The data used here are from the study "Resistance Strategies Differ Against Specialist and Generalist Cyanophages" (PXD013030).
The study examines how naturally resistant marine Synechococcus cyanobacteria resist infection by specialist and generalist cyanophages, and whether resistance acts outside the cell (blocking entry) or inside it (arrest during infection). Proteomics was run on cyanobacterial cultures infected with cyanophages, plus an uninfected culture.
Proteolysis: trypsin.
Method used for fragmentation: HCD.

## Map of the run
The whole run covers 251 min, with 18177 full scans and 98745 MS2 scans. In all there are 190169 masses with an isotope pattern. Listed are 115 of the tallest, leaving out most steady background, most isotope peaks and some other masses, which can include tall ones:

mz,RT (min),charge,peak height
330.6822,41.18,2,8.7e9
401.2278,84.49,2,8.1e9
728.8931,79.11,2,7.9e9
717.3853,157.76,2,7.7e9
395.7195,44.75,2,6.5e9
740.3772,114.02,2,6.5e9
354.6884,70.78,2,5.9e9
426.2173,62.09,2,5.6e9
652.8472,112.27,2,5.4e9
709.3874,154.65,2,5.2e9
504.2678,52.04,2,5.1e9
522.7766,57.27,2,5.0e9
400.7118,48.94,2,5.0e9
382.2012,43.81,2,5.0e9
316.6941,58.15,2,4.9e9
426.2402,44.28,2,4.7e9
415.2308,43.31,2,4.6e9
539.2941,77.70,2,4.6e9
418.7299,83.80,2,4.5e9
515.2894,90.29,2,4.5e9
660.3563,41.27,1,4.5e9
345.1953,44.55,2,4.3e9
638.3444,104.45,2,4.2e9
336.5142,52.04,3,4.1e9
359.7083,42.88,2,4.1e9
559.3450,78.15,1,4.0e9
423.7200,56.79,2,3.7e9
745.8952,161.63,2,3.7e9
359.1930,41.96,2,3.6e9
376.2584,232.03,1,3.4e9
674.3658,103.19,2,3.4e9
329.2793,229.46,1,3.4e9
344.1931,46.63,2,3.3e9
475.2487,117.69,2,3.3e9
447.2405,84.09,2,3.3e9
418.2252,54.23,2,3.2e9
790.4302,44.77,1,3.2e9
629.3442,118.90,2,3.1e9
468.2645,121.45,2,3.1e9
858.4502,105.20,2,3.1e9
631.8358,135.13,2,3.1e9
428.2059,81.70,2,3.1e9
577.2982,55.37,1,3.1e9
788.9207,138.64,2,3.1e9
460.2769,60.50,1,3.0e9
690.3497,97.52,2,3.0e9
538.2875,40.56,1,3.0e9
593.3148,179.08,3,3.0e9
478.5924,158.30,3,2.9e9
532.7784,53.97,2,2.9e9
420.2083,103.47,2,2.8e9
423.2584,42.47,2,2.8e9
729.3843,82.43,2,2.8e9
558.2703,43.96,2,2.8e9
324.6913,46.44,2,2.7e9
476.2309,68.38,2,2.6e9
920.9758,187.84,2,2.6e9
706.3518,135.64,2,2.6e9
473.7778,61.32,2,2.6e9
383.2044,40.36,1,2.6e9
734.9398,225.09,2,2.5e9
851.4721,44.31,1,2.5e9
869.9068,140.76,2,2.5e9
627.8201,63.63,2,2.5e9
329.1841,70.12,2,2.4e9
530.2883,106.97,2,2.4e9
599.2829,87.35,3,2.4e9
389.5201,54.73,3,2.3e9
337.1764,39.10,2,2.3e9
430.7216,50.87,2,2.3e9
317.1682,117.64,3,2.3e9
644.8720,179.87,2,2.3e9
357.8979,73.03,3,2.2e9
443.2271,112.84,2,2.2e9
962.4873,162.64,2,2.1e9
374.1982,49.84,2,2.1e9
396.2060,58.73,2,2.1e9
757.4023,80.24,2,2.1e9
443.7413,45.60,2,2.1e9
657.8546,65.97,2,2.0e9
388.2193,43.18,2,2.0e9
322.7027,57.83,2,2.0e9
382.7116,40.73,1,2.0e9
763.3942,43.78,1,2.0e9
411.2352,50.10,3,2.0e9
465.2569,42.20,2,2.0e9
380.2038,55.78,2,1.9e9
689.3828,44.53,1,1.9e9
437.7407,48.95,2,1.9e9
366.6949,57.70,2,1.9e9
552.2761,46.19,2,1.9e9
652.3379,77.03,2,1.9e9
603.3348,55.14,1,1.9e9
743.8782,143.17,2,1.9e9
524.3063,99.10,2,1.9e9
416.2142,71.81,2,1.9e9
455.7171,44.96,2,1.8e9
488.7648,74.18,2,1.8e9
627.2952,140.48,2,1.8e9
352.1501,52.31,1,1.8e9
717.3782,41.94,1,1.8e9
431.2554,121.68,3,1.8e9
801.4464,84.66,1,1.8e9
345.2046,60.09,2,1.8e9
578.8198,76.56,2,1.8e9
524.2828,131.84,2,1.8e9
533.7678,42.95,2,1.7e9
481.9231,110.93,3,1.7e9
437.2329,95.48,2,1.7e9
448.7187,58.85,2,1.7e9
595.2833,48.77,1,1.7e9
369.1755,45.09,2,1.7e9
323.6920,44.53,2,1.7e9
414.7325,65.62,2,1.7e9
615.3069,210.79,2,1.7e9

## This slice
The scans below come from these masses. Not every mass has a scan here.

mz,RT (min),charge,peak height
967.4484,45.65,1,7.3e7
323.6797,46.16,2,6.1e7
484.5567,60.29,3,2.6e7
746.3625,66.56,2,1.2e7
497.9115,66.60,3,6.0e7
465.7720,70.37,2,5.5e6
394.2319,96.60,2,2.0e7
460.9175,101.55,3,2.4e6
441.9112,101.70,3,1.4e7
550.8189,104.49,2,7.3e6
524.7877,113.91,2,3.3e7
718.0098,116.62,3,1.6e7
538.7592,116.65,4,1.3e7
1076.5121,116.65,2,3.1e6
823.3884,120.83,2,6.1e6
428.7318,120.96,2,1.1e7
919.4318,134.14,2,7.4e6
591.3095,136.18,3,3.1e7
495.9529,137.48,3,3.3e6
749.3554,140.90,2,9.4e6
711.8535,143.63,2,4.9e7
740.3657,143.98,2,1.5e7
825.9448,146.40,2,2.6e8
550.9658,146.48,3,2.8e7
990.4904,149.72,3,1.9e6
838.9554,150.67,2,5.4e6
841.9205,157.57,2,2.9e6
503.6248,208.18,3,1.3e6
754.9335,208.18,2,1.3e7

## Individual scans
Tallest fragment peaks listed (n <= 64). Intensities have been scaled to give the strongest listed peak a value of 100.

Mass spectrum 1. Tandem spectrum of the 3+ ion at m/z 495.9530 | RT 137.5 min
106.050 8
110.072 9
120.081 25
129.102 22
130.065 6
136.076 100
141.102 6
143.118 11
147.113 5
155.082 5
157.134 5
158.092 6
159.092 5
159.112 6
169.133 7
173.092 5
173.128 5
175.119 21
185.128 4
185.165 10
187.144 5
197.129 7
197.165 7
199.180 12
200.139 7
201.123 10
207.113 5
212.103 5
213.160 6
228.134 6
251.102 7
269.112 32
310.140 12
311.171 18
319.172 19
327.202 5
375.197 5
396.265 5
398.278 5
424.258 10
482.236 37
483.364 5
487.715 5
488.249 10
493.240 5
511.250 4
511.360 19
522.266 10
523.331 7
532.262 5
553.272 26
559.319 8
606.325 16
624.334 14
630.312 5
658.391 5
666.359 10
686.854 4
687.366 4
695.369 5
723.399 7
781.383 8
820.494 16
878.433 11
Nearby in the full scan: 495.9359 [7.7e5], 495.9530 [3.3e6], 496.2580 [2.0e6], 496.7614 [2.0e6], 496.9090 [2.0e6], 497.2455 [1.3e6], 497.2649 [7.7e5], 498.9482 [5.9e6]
Fragment assignments: nothing assigned
Proposed peptide: no confident match

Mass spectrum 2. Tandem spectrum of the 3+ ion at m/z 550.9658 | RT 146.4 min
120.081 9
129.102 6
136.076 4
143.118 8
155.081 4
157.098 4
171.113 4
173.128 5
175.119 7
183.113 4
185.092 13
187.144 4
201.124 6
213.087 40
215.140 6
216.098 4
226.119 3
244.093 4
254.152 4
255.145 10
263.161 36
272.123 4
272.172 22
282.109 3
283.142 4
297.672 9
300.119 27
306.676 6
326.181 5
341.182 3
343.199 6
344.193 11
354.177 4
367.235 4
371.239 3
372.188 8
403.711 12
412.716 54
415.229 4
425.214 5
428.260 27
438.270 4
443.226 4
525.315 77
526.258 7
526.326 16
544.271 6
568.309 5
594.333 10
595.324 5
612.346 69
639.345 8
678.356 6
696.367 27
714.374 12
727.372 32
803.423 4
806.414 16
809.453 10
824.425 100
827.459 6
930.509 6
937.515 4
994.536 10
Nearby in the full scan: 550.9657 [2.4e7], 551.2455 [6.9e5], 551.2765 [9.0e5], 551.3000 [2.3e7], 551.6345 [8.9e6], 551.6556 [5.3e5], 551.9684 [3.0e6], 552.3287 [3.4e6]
Fragment assignments: {"y8": 824.43, "y5": 525.32, "y6": 612.35, "y8++": 412.72, "int(PD)": 213.09, "y5++": 263.16, "y7": 727.37, "y4": 428.26, "b9-H2O": 696.37, "int(PDS)": 300.12, "y2": 272.17, "y8-H2O": 806.41, "int(SP)": 185.09, "y8-H2O++": 403.71, "b9": 714.37, "a5": 344.19, "y10": 994.54, "b10-H2O": 809.45, "y6-H2O": 594.33, "y2-NH3": 255.15, "y6-H2O++": 297.67, "b8-H2O": 639.35, "int(VA-CO)": 143.12, "b5": 372.19, "y1": 175.12, "b7-H2O": 526.26, "int(ATLG)": 343.20, "b10": 827.46, "y6++": 306.68, "int(GV-CO)": 129.10, "b7": 544.27, "int(TL)": 215.14, "b6-H2O": 425.21, "y6-NH3": 595.32, "a6": 415.23, "int(VA)": 171.11, "y9": 937.52, "b5-H2O": 354.18, "int(PGV)": 254.15, "b6": 443.23, "b3": 216.10, "int(PG)": 155.08, "int(GV)": 157.10, "int(TL-CO)": 187.14, "int(PDS-H2O)": 282.11, "int(SPGV)": 341.18, "y3": 371.24}
Proposed peptide: AGSGVATLGLPDSPGVPR (confident)

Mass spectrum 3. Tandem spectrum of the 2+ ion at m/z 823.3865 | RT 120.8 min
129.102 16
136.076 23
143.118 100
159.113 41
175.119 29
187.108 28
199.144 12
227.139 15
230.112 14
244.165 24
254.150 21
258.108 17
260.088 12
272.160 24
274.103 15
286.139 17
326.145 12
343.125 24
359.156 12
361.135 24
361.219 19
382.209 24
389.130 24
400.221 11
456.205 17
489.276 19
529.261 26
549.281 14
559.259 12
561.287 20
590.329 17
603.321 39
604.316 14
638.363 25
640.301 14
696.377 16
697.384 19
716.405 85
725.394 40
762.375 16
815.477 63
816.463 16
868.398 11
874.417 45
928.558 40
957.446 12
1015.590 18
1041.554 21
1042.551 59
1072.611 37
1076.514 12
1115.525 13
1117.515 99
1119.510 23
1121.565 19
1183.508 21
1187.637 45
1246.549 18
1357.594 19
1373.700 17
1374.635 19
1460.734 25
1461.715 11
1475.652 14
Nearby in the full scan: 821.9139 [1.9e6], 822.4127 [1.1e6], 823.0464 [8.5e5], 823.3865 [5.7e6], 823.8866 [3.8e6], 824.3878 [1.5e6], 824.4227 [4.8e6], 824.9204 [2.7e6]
Fragment assignments: {"a1": 143.12, "y10": 1117.52, "b4": 529.26, "b2": 272.16, "b3-H2O": 382.21, "a2": 244.17, "b2-H2O": 254.15, "y12": 1374.64, "y12-NH3": 1357.59, "y11": 1246.55, "int(DGL)": 286.14, "y5": 590.33, "int(TQEP)": 456.21, "y1-H2O": 129.10, "y7": 762.38, "y13": 1475.65, "int(TQE)": 359.16, "y10++": 559.26, "b3": 400.22}
Proposed peptide: (+57.02)-ITQEPEEGDGLWSK (unlikely)

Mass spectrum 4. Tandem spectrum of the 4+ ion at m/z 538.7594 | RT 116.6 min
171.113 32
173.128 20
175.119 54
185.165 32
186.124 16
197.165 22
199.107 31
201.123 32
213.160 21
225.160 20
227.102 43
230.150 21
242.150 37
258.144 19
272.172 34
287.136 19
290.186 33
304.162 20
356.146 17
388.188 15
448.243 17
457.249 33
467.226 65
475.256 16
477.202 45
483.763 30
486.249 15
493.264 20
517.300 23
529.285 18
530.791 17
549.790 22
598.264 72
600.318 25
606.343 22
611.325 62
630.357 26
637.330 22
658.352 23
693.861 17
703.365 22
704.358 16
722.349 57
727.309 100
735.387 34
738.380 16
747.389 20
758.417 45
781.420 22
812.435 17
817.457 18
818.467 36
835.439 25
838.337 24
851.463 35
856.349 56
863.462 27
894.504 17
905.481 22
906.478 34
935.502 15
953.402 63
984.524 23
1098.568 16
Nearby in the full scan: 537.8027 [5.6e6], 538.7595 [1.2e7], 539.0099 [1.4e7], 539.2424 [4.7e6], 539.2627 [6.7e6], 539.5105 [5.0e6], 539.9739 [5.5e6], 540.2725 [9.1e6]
Fragment assignments: {"y5": 727.31, "y4": 598.26, "y3": 467.23, "y7": 953.40, "y6": 856.35, "y1": 175.12, "y7++": 477.20, "b8++": 457.25, "b9-H2O++": 483.76, "b11++": 600.32, "y6-H2O": 838.34, "b9": 984.52, "b10++": 549.79, "y2": 304.16, "y2-NH3": 287.14, "b8-H2O++": 448.24, "b7": 812.44, "int(PEE)": 356.15, "b10": 1098.57, "b13-H2O++": 704.36, "b2": 186.12, "b4": 486.25}
Proposed peptide: KGHYLNVTANTPEEMYER (confident)

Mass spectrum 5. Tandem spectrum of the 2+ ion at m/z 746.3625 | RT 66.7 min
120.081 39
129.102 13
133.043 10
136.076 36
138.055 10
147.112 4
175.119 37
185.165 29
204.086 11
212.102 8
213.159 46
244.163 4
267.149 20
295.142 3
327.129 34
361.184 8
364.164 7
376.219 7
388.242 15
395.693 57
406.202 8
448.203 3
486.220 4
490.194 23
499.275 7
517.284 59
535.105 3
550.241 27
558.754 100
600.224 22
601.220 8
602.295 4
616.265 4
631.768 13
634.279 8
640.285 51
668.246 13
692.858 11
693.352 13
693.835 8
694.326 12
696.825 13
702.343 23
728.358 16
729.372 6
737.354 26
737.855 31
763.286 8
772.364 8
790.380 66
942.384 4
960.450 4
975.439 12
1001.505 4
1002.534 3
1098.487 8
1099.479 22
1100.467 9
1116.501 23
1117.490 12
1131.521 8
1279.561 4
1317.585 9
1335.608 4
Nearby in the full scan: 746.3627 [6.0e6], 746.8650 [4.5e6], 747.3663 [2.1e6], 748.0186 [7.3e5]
Fragment assignments: {"y10++": 558.75, "y7": 790.38, "y4": 517.28, "y7++": 395.69, "y11++": 640.29, "b2": 213.16, "y1": 175.12, "Imm-Y": 136.08, "int(PND)": 327.13, "precursor-NH3++": 737.86, "a2": 185.17, "y10-NH3++": 550.24, "precursor-H2O++": 737.35, "y10": 1116.50, "b6": 702.34, "int(YPND)": 490.19, "int(PNDGTD)": 600.22, "y10-NH3": 1099.48, "y3": 388.24, "y12++": 696.83, "y11-NH3++": 631.77, "b9": 975.44, "int(PN)": 212.10, "y7-H2O": 772.36, "y10-H2O": 1098.49, "b3": 376.22, "y4-H2O": 499.28, "y11": 1279.56}
Proposed peptide: VLYPNDGTDEGRR (confident)

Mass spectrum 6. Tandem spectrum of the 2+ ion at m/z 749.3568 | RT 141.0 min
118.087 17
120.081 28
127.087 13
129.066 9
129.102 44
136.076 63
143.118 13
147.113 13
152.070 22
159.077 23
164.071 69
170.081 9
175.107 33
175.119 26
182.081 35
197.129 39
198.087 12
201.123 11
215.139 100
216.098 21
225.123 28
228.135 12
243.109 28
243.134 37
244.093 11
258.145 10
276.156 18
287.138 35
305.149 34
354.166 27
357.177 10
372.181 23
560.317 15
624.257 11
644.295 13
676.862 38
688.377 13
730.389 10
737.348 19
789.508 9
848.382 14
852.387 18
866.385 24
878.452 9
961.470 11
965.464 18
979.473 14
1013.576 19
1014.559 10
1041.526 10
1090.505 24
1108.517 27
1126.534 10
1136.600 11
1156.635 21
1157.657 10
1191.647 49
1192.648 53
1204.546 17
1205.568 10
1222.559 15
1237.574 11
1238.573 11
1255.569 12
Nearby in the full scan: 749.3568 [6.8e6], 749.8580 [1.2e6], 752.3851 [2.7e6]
Fragment assignments: {"a2": 215.14, "b2": 243.13, "y2": 175.11, "b2-H2O": 225.12, "b3-H2O": 354.17, "b9": 1108.52, "b7": 866.39, "b9-H2O": 1090.51, "b3": 372.18, "y3": 276.16, "y1": 118.09, "b10-H2O": 1204.55, "b10": 1222.56, "b8": 979.47, "b7-H2O": 848.38, "y11": 1255.57, "b8-H2O": 961.47, "y11-H2O isotope": 1238.57, "y11-H2O": 1237.57, "int(IEN)": 357.18, "y10": 1126.53, "y3-H2O": 258.15}
Proposed peptide: EIELEDHIENTGV (confident)

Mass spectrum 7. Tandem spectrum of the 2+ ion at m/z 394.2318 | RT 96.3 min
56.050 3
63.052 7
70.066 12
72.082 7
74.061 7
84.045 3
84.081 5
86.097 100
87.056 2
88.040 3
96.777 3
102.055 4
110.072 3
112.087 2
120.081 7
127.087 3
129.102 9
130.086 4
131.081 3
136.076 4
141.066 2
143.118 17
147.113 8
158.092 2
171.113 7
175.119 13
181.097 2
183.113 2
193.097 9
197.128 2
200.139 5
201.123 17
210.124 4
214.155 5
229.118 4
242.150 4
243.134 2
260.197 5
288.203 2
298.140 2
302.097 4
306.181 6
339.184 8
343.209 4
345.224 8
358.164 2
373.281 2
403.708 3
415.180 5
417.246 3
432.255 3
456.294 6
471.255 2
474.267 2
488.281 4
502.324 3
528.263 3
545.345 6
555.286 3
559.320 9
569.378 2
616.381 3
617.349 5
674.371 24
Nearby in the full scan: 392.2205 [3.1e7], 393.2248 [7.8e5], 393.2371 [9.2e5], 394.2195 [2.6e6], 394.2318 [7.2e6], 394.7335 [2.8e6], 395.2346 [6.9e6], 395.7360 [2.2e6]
Fragment assignments: {"Imm-L/I": 86.10, "y6": 674.37, "a2": 143.12, "y1-H2O": 129.10, "y1": 147.11, "b2": 171.11, "b4": 415.18, "y2": 260.20, "Imm-K-NH3": 84.08, "y5": 617.35, "y1-NH3": 130.09, "int(GDE)": 302.10, "Imm-E": 102.06, "Imm-E-H2O": 84.05, "Imm-D": 88.04, "b5": 528.26, "y4": 502.32, "y3": 373.28, "int(EL)": 243.13}
Proposed peptide: LGDELLK (confident)

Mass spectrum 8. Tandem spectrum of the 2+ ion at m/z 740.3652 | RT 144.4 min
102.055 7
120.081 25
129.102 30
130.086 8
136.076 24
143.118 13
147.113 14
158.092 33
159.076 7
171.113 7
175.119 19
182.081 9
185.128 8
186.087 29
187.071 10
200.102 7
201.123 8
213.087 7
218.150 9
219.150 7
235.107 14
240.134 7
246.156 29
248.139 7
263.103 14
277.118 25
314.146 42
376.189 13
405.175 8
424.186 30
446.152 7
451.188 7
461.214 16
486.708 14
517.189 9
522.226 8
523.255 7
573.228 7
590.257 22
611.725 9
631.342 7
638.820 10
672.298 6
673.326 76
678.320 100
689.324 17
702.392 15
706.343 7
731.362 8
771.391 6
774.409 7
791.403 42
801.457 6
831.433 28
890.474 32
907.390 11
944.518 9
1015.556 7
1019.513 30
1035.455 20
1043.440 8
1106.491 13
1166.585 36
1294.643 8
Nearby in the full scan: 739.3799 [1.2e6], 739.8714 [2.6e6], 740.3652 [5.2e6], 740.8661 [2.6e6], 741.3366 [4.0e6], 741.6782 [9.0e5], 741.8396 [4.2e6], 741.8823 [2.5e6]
Fragment assignments: {"y6": 678.32, "b3": 314.15, "y7": 791.40, "y10": 1166.59, "a2": 158.09, "y8": 890.47, "y9": 1019.51, "b2": 186.09, "y2": 246.16, "Imm-F": 120.08, "int(FE)": 277.12, "Imm-Y": 136.08, "b5": 590.26, "y1": 175.12, "b6": 689.32, "b4": 461.21, "int(FEV)": 376.19, "y11-H2O++": 638.82, "int(DA)": 187.07, "precursor-H2O++": 731.36, "y11": 1294.64, "int(QFE)": 405.18, "b5-NH3": 573.23, "int(AQ)": 200.10, "Imm-E": 102.06, "int(DA-CO)": 159.08, "b6-NH3": 672.30}
Proposed peptide: (+57.02)-GAQFEVIPYGDAR (likely)

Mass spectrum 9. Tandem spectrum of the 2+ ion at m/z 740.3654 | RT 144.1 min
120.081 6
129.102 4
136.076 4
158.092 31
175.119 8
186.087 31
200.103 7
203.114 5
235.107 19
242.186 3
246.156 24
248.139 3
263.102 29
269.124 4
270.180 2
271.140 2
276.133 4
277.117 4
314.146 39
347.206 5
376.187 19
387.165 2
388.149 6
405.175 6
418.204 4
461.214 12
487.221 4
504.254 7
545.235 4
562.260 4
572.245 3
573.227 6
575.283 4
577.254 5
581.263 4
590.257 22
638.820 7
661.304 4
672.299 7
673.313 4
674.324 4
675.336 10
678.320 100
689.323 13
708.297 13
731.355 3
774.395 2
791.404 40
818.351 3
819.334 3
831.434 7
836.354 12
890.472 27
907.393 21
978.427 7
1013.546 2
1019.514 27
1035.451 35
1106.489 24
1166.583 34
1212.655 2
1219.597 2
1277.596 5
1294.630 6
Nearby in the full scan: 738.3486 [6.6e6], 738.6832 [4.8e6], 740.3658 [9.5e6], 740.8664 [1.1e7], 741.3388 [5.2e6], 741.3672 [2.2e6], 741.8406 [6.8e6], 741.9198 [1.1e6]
Fragment assignments: {"y6": 678.32, "y7": 791.40, "b3": 314.15, "y10": 1166.58, "b2": 186.09, "a2": 158.09, "y8": 890.47, "y9": 1019.51, "y2": 246.16, "b5": 590.26, "int(FEV)": 376.19, "b6": 689.32, "b4": 461.21, "y1": 175.12, "y11-H2O++": 638.82, "b6-NH3": 672.30, "int(AQ)": 200.10, "y11": 1294.63, "Imm-F": 120.08, "b5-NH3": 573.23, "int(QFE)": 405.18, "int(QF)": 276.13, "a5": 562.26, "y10-NH3++": 575.28, "Imm-Y": 136.08, "int(FE)": 277.12, "y5": 581.26, "y4": 418.20, "b5-H2O": 572.25, "precursor-H2O++": 731.36, "int(QF-CO)": 248.14, "int(QFE-H2O)": 387.17}
Proposed peptide: (+57.02)-GAQFEVIPYGDAR (likely)

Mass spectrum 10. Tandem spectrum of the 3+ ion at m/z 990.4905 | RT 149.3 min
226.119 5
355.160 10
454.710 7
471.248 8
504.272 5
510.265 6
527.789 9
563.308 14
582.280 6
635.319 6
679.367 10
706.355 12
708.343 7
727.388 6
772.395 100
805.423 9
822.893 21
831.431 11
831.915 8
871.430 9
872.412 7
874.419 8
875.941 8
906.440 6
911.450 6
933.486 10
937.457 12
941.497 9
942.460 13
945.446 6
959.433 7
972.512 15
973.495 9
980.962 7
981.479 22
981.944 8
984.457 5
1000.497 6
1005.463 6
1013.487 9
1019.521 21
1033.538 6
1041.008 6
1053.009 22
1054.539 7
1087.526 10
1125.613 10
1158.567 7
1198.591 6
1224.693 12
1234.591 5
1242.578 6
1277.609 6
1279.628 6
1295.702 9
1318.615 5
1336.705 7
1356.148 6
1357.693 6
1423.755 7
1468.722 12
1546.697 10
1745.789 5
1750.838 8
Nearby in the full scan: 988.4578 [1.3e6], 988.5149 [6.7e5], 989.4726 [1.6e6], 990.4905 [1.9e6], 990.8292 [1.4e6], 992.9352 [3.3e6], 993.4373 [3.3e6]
Fragment assignments: {"y7": 772.40, "y9": 972.51, "b11++": 563.31, "b12": 1224.69, "y15": 1546.70, "b11": 1125.61, "y10": 1087.53, "b9": 941.50, "b10++": 527.79, "b13": 1295.70, "b9++": 471.25, "y11": 1158.57, "b14": 1423.76, "b7": 727.39, "b21-H2O++": 1041.01, "b18++": 906.44, "y17": 1745.79, "int(PGA)": 226.12, "y12": 1318.62}
Proposed peptide: M(+15.99)RPGAVVVDLAVAQGGNC(+57.02)ADTVPGQTVDR (probable)

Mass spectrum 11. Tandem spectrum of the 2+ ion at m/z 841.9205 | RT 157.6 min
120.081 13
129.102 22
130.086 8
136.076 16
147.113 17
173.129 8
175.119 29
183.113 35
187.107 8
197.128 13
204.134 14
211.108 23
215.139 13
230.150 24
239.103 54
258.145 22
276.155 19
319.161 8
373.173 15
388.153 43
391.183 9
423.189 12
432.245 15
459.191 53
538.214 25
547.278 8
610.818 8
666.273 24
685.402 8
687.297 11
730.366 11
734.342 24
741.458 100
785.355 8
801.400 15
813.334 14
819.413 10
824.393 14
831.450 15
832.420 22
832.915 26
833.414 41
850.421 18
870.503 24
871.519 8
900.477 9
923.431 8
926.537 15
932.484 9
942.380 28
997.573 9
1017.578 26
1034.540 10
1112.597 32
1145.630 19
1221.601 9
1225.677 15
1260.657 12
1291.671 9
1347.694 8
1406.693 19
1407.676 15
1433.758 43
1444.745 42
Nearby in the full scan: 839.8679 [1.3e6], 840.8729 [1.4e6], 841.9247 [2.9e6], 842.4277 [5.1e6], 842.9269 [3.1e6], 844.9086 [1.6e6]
Fragment assignments: {"y9": 833.41, "y1": 175.12, "precursor-H2O++": 832.92, "y8": 734.34, "b8-H2O": 832.42, "b8": 850.42, "y10": 932.48, "y13": 1221.60}
Proposed peptide: M(+15.99)KSVSTTVVGAADSASR (possible)

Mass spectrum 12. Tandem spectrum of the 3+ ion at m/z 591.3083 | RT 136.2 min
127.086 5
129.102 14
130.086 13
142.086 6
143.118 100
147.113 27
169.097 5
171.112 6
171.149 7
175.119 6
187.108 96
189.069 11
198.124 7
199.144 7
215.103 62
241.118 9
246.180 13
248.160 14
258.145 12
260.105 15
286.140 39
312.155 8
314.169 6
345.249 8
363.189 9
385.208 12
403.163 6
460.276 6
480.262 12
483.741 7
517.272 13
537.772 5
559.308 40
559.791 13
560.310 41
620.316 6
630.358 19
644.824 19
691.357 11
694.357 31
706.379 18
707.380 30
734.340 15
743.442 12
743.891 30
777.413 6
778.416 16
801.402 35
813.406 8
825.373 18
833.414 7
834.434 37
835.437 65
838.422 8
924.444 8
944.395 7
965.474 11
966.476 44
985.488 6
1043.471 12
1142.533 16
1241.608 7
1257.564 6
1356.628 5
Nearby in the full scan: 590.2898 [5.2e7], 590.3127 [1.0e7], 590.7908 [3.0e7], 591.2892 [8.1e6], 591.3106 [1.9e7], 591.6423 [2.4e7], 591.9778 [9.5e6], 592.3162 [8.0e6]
Fragment assignments: {"a1": 143.12, "b2": 286.14, "y14++": 801.40, "y12++": 694.36, "y13++": 743.89, "y1": 147.11, "y11++": 644.82, "y1-H2O": 129.10, "y2": 246.18, "y1-NH3": 130.09, "a2": 258.15, "y8++": 480.26, "b3": 385.21, "y3": 345.25, "b7": 813.41, "b1": 171.11, "int(DVV)": 314.17, "y4": 460.28, "y9++": 537.77}
Proposed peptide: (+57.02)-IDVVVDDERVDDVVK (probable)

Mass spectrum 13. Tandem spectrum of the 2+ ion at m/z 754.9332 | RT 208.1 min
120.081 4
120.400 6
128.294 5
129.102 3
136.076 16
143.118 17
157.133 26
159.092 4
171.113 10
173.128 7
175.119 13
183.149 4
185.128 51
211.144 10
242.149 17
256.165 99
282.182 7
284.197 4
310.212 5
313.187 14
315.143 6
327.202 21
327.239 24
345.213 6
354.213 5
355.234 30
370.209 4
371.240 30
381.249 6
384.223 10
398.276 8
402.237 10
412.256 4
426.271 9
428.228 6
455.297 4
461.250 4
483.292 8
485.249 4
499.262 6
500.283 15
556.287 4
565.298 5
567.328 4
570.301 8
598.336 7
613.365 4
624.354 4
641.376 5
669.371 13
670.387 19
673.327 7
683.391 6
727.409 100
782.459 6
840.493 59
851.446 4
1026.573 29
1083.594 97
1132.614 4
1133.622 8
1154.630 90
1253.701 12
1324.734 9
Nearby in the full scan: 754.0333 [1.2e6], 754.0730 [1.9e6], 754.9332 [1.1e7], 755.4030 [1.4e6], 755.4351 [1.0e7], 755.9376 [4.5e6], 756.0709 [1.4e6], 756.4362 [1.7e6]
Fragment assignments: {"y7": 727.41, "b3": 256.17, "y10": 1083.59, "y11": 1154.63, "y8": 840.49, "b2": 185.13, "b4": 355.23, "y3": 371.24, "y9": 1026.57, "a2": 157.13, "a4": 327.24, "y6": 670.39, "int(AV-CO)": 143.12, "int(AVA)": 242.15, "y4": 500.28, "b7": 669.37, "y1": 175.12, "y12": 1253.70, "int(AV)": 171.11, "b5": 426.27, "y13": 1324.73, "b6": 483.29, "a5": 398.28, "int(AGWL)": 428.23, "int(AGW)": 315.14, "b8": 782.46, "a7": 641.38, "y3-NH3": 354.21, "y5": 613.37, "Imm-W": 159.09, "int(LAV)": 284.20, "a6": 455.30}
Proposed peptide: ALAVAGWLGGLEPVR (confident)

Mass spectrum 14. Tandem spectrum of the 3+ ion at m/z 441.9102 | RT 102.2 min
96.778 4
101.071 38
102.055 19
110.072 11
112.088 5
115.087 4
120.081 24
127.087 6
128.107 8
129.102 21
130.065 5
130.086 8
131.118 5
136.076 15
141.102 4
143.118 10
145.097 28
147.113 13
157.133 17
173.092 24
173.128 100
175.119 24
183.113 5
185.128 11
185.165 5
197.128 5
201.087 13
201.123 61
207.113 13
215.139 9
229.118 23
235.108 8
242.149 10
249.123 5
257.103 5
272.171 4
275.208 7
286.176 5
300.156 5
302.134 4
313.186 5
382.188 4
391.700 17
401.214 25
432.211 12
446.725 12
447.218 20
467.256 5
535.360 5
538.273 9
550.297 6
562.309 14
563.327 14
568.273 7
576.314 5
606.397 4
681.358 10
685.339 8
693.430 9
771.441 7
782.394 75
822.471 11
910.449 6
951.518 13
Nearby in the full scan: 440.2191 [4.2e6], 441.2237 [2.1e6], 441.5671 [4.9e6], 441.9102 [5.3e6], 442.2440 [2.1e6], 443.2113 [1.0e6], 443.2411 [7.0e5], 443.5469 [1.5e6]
Fragment assignments: {"a2": 173.13, "b2": 201.12, "Imm-F": 120.08, "y1-H2O": 129.10, "Imm-E": 102.06, "y10++": 562.31, "y1": 147.11, "y8": 951.52, "y7": 822.47, "y6": 693.43, "y1-NH3": 130.09, "y2": 275.21, "b2-H2O": 183.11, "y4": 535.36, "y8-H2O++": 467.26, "int(TAE)": 302.13, "y5": 606.40}
Proposed peptide: TVTAEESAFLKK (confident)
Apparently also in the isolation window: VEALQPFHPER, 3+, precursor 441.57. Ions: y1 175.12, b2 229.12, b3 300.16, y3 401.21, y4 538.27, y5 685.34, y6 782.39, y7 910.45

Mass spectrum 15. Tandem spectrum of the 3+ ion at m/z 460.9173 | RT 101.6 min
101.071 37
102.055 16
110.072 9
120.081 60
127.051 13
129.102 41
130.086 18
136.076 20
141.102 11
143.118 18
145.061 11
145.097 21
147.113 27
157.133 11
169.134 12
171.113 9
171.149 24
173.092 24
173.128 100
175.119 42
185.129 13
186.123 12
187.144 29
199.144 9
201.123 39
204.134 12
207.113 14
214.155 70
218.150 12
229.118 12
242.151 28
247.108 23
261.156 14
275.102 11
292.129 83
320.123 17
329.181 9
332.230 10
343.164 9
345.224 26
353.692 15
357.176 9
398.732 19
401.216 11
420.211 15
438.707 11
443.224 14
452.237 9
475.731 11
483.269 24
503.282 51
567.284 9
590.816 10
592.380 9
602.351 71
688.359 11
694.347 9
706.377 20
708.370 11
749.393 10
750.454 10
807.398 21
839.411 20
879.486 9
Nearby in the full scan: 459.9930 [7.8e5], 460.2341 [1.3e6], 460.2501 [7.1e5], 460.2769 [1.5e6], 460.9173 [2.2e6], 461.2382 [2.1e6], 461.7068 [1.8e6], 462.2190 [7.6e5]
Against scan 14, this peptide measures about 57.02 Da heavier. Shared peaks include scan 14's b2 and y1. Shifted by that mass, divided by the ion's charge: scan 14's y2 to 332.23, y4 to 592.38, y6 to 750.45, y7 to 879.49, y10++ to 590.82.
Fragment assignments: {"a2": 173.13, "Imm-F": 120.08, "y1-H2O": 129.10, "b2": 201.12, "y1": 147.11, "y1-NH3": 130.09, "Imm-E": 102.06, "y10++": 590.82, "y2": 332.23, "y6": 750.45, "y7": 879.49, "y4": 592.38}
Proposed peptide: TVTAEESAFLK(+57.02)K (likely)

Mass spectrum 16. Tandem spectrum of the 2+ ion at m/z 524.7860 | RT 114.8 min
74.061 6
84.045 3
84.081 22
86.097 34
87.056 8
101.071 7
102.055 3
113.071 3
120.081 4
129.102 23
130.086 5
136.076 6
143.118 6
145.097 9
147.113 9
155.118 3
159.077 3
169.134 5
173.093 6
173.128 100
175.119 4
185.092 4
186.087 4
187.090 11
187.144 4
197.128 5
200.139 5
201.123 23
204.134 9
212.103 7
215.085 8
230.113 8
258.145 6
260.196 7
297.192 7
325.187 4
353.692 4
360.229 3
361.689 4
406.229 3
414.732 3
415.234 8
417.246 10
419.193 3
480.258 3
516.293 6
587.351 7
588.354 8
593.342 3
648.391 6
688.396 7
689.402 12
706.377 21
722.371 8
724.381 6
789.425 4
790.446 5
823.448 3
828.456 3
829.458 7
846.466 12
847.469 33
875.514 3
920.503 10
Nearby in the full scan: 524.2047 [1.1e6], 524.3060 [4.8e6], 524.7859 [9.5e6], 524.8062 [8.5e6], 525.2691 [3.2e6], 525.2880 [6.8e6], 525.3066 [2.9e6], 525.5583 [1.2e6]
Fragment assignments: {"Imm-L/I": 86.10, "y1-H2O": 129.10, "Imm-K-NH3": 84.08, "y6": 706.38, "y8": 920.50, "y1": 147.11, "b3": 230.11, "b3-H2O": 212.10, "a2": 101.07, "y2": 260.20, "Imm-Y": 136.08, "Imm-T": 74.06, "y1-NH3": 130.09, "y6++": 353.69, "b4-H2O": 325.19, "Imm-E-H2O": 84.05, "y3-NH3": 406.23, "Imm-E": 102.06}
Proposed peptide: GATIPEGYLK (likely)

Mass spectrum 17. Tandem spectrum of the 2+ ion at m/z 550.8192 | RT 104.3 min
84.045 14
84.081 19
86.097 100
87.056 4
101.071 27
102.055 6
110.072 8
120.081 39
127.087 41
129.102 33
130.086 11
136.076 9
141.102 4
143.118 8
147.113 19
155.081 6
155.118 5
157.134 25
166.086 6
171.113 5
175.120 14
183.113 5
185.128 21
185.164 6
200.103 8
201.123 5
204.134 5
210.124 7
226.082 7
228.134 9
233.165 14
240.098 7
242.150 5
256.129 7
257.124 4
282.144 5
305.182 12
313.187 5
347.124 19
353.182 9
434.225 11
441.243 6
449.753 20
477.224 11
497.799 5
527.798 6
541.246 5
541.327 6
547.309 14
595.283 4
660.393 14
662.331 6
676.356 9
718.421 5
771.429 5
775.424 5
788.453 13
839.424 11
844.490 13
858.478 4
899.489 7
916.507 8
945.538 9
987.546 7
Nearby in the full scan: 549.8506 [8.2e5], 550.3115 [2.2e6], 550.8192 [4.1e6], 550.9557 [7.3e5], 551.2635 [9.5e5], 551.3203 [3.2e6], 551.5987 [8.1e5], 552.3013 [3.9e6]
Fragment assignments: {"Imm-L/I": 86.10, "y1-H2O": 129.10, "Imm-Q": 101.07, "a2": 157.13, "b2": 185.13, "y8-H2O++": 449.75, "y1": 147.11, "Imm-K-NH3": 84.08, "y5": 547.31, "y6": 660.39, "Imm-E-H2O": 84.05, "y7": 788.45, "y3": 305.18, "y4": 434.23, "y1-NH3": 130.09, "y8": 916.51, "y9": 987.55, "y8-NH3": 899.49, "b4": 441.24, "Imm-E": 102.06, "b3": 313.19, "y2-NH3": 201.12, "y7-NH3": 771.43}
Proposed peptide: LAQQLLESAK (confident)

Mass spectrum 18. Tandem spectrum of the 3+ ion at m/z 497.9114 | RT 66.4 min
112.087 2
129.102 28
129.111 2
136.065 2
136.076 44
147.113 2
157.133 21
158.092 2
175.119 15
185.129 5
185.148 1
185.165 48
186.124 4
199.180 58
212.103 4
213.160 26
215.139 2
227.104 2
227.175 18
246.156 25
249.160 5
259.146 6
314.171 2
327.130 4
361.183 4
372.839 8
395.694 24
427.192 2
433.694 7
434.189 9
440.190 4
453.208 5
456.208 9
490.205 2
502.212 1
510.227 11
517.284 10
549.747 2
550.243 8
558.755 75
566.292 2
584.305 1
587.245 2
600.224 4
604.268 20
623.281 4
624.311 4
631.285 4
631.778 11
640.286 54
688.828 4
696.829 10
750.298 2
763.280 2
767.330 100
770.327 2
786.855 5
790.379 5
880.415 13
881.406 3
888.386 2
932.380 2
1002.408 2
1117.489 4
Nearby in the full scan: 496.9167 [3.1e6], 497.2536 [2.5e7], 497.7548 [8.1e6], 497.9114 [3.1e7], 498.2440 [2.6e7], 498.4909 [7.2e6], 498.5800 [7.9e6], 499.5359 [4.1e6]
The same neutral mass as scan 5, in a different charge state and at about the same time. Shared peaks include that scan's b2, y1, y4, y7, y7++, y10++, y11++ and y12++.
Fragment assignments: {"y10++": 558.76, "y11++": 640.29, "a2": 185.17, "Imm-Y": 136.08, "b2": 213.16, "y7++": 395.69, "y1": 175.12, "y9++": 510.23, "y11-NH3++": 631.78, "y12++": 696.83, "y4": 517.28, "y10-NH3++": 550.24, "y10+++": 372.84, "y4++": 259.15, "y7": 790.38, "y8++": 453.21, "int(PND)": 327.13, "y11-H2O++": 631.29, "int(PN)": 212.10, "int(PNDGTD)": 600.22, "y10-H2O++": 549.75, "y11+++": 427.19, "y8-NH3": 888.39, "Imm-R-NH3": 112.09, "y1-NH3": 158.09}
Proposed peptide: VLYPNDGTDEGRR (confident)

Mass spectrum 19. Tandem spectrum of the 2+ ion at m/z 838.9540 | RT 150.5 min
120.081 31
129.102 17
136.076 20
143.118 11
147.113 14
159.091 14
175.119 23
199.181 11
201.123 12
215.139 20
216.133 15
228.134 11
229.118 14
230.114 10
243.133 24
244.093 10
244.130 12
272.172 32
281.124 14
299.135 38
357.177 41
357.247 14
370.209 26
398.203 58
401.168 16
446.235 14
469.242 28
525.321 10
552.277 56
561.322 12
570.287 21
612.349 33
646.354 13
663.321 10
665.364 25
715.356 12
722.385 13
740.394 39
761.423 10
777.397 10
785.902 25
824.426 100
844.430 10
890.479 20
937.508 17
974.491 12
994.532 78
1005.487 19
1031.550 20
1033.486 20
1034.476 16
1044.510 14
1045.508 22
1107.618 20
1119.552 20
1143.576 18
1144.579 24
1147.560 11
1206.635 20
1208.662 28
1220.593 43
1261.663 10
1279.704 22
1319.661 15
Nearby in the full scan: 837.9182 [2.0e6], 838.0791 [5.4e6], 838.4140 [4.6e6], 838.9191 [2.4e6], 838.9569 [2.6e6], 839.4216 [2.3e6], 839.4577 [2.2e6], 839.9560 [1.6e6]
Relative to scan 2, the neutral mass is about 26.02 Da heavier. Shared peaks include that scan's y1, y2, y6, y8, y9 and y10. Shifted by that mass: scan 2's b5 to 398.20, b6 to 469.24, b7 to 570.29, b9 to 740.39.
Fragment assignments: {"y8": 824.43, "y10": 994.53, "b5": 398.20, "b7-H2O": 552.28, "b9": 740.39, "b4": 299.14, "y6": 612.35, "y2": 272.17, "b6": 469.24, "y12": 1208.66, "a5": 370.21, "b8-H2O": 665.36, "y1": 175.12, "y13": 1279.70, "b7": 570.29, "int(TL)": 215.14, "y11": 1107.62, "y9": 937.51, "b4-H2O": 281.12, "b9-H2O": 722.39, "int(SGV)": 244.13, "int(GVA)": 228.13}
Proposed peptide: (+26.02)-AGSGVATLGLPDSPGVPR (probable)

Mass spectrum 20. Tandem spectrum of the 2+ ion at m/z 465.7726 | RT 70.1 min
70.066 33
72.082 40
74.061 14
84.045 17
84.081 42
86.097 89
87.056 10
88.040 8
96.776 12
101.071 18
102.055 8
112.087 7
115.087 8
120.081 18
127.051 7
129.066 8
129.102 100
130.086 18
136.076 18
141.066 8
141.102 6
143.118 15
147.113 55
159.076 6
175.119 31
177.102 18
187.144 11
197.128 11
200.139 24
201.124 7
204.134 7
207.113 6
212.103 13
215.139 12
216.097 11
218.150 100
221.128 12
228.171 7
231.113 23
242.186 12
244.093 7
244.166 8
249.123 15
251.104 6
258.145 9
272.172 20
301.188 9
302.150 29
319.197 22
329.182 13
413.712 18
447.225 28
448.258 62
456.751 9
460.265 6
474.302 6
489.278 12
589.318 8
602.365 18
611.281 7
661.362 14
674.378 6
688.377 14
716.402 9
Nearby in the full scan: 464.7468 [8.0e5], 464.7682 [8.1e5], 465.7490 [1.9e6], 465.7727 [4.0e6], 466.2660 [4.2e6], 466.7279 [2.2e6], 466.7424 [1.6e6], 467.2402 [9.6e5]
Fragment assignments: {"Imm-L/I": 86.10, "Imm-V": 72.08, "y1": 175.12, "Imm-Q": 101.07, "y5": 602.37, "Imm-Q-NH3": 84.05, "Imm-T": 74.06, "b4": 329.18, "b3-H2O": 212.10, "a4": 301.19, "b2-H2O": 141.07, "Imm-R-NH3": 112.09, "y4": 474.30, "b2": 159.08}
Proposed peptide: GTAVQVISR (possible); or LTLRDNAK (unlikely)
The evidence is split between these peptides.

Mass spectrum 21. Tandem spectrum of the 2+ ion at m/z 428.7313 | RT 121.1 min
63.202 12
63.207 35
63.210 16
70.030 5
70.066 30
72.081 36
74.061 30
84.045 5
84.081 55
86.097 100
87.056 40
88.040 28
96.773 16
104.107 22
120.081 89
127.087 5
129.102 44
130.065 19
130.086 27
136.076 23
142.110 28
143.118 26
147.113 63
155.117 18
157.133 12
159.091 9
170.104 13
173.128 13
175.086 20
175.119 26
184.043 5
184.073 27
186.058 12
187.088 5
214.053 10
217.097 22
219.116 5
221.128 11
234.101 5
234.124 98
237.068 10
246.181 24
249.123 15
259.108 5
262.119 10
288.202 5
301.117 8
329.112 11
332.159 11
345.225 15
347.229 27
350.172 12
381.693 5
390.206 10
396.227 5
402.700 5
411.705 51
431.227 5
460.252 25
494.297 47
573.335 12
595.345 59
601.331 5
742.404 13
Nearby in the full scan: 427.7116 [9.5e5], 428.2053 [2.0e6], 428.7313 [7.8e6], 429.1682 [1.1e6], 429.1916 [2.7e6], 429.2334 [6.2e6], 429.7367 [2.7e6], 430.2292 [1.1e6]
Fragment assignments: {"a2": 234.12, "Imm-F": 120.08, "y1": 147.11, "y5": 595.35, "Imm-K-NH3": 84.08, "y4": 494.30, "y1-H2O": 129.10, "a1": 87.06, "Imm-V": 72.08, "Imm-T": 74.06, "y3": 347.23, "y1-NH3": 130.09, "y2": 246.18, "int(TFT)": 350.17, "int(TFT-H2O)": 332.16, "b2": 262.12}
Proposed peptide: NFTFTVK (confident)

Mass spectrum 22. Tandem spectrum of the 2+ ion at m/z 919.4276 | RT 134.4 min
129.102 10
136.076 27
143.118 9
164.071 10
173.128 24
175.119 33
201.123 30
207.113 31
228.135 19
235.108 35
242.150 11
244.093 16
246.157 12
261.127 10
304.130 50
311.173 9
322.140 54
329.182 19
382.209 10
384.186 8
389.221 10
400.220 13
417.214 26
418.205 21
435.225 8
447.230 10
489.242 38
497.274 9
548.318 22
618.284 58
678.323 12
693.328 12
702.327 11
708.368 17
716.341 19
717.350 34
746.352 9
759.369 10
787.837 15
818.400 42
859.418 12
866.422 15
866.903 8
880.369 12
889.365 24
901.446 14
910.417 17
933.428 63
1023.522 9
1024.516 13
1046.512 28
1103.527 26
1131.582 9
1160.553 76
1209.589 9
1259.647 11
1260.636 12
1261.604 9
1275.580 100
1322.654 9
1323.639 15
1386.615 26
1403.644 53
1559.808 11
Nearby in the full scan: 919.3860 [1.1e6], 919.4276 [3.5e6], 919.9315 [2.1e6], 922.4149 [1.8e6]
Fragment assignments: {"y12": 1275.58, "y11": 1160.55, "y8": 933.43, "y5": 618.28, "b3": 322.14, "y13": 1403.64, "b3-H2O": 304.13, "y7": 818.40, "y4": 489.24, "b2": 235.11, "y6": 717.35, "y1": 175.12, "a2": 207.11, "int(SL)": 201.12, "y9": 1046.51, "Imm-Y": 136.08, "y10": 1103.53, "b4-H2O": 417.21, "y13-NH3": 1386.62, "int(SL-CO)": 173.13, "y3": 418.21, "int(GGL)": 228.14, "int(SLQ)": 329.18, "int(QD)": 244.09, "int(LQ)": 242.15, "y13++": 702.33, "int(SLQ-H2O)": 311.17, "b4": 435.23}
Proposed peptide: AYSLQDGGLDTVEANER (probable)

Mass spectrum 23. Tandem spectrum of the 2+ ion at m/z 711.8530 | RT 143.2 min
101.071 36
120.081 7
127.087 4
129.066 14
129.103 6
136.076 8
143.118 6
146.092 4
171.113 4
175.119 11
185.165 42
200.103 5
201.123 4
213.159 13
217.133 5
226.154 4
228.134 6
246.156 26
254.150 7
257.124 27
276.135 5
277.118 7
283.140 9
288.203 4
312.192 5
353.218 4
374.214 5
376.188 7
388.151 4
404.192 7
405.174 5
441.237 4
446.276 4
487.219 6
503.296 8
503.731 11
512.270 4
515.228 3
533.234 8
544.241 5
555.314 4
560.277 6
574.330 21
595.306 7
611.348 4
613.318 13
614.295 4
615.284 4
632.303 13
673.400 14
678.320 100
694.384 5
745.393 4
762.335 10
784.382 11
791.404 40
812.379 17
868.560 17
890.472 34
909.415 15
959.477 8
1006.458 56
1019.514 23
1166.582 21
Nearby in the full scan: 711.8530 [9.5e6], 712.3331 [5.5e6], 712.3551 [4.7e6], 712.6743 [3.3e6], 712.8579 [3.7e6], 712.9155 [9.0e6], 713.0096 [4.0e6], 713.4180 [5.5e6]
Fragment assignments: {"y6": 678.32, "int(VI-CO)": 185.17, "y7": 791.40, "a2": 101.07, "y8": 890.47, "b3": 257.12, "y2": 246.16, "y9": 1019.51, "y10": 1166.58, "b2": 129.07, "b6": 632.30, "int(VI)": 213.16, "y1": 175.12, "Imm-Y": 136.08, "b5": 533.23, "b4": 404.19, "int(FEV)": 376.19, "int(FE)": 277.12, "Imm-F": 120.08, "int(AQ)": 200.10, "int(QFE)": 405.17, "int(QF)": 276.14, "b7": 745.39, "b6-H2O": 614.30, "b5-H2O": 515.23}
Proposed peptide: GAQFEVIPYGDAR (confident)

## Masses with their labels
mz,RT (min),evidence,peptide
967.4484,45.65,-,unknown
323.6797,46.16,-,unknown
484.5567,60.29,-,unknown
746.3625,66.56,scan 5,VLYPNDGTDEGRR
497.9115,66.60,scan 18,VLYPNDGTDEGRR
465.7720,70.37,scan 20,GTAVQVISR (uncertain)
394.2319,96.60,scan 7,LGDELLK
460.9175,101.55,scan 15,TVTAEESAFLK(+57.02)K (uncertain)
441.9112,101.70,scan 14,TVTAEESAFLKK
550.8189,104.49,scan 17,LAQQLLESAK
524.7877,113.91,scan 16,GATIPEGYLK (uncertain)
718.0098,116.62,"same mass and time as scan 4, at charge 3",KGHYLNVTANTPEEMYER
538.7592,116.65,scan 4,KGHYLNVTANTPEEMYER
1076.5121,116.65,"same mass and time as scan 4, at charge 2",KGHYLNVTANTPEEMYER
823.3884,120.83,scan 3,(+57.02)-ITQEPEEGDGLWSK (only a guess)
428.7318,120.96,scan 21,NFTFTVK
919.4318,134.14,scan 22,AYSLQDGGLDTVEANER
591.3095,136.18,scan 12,(+57.02)-IDVVVDDERVDDVVK
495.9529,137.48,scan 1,unknown
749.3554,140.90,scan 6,EIELEDHIENTGV
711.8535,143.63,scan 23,GAQFEVIPYGDAR
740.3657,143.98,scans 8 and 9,(+57.02)-GAQFEVIPYGDAR (uncertain)
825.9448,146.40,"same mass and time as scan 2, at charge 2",AGSGVATLGLPDSPGVPR
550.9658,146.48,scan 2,AGSGVATLGLPDSPGVPR
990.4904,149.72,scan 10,M(+15.99)RPGAVVVDLAVAQGGNC(+57.02)ADTVPGQTVDR
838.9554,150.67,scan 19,(+26.02)-AGSGVATLGLPDSPGVPR
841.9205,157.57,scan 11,M(+15.99)KSVSTTVVGAADSASR (only a guess)
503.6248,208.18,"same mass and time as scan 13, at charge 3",ALAVAGWLGGLEPVR
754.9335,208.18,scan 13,ALAVAGWLGGLEPVR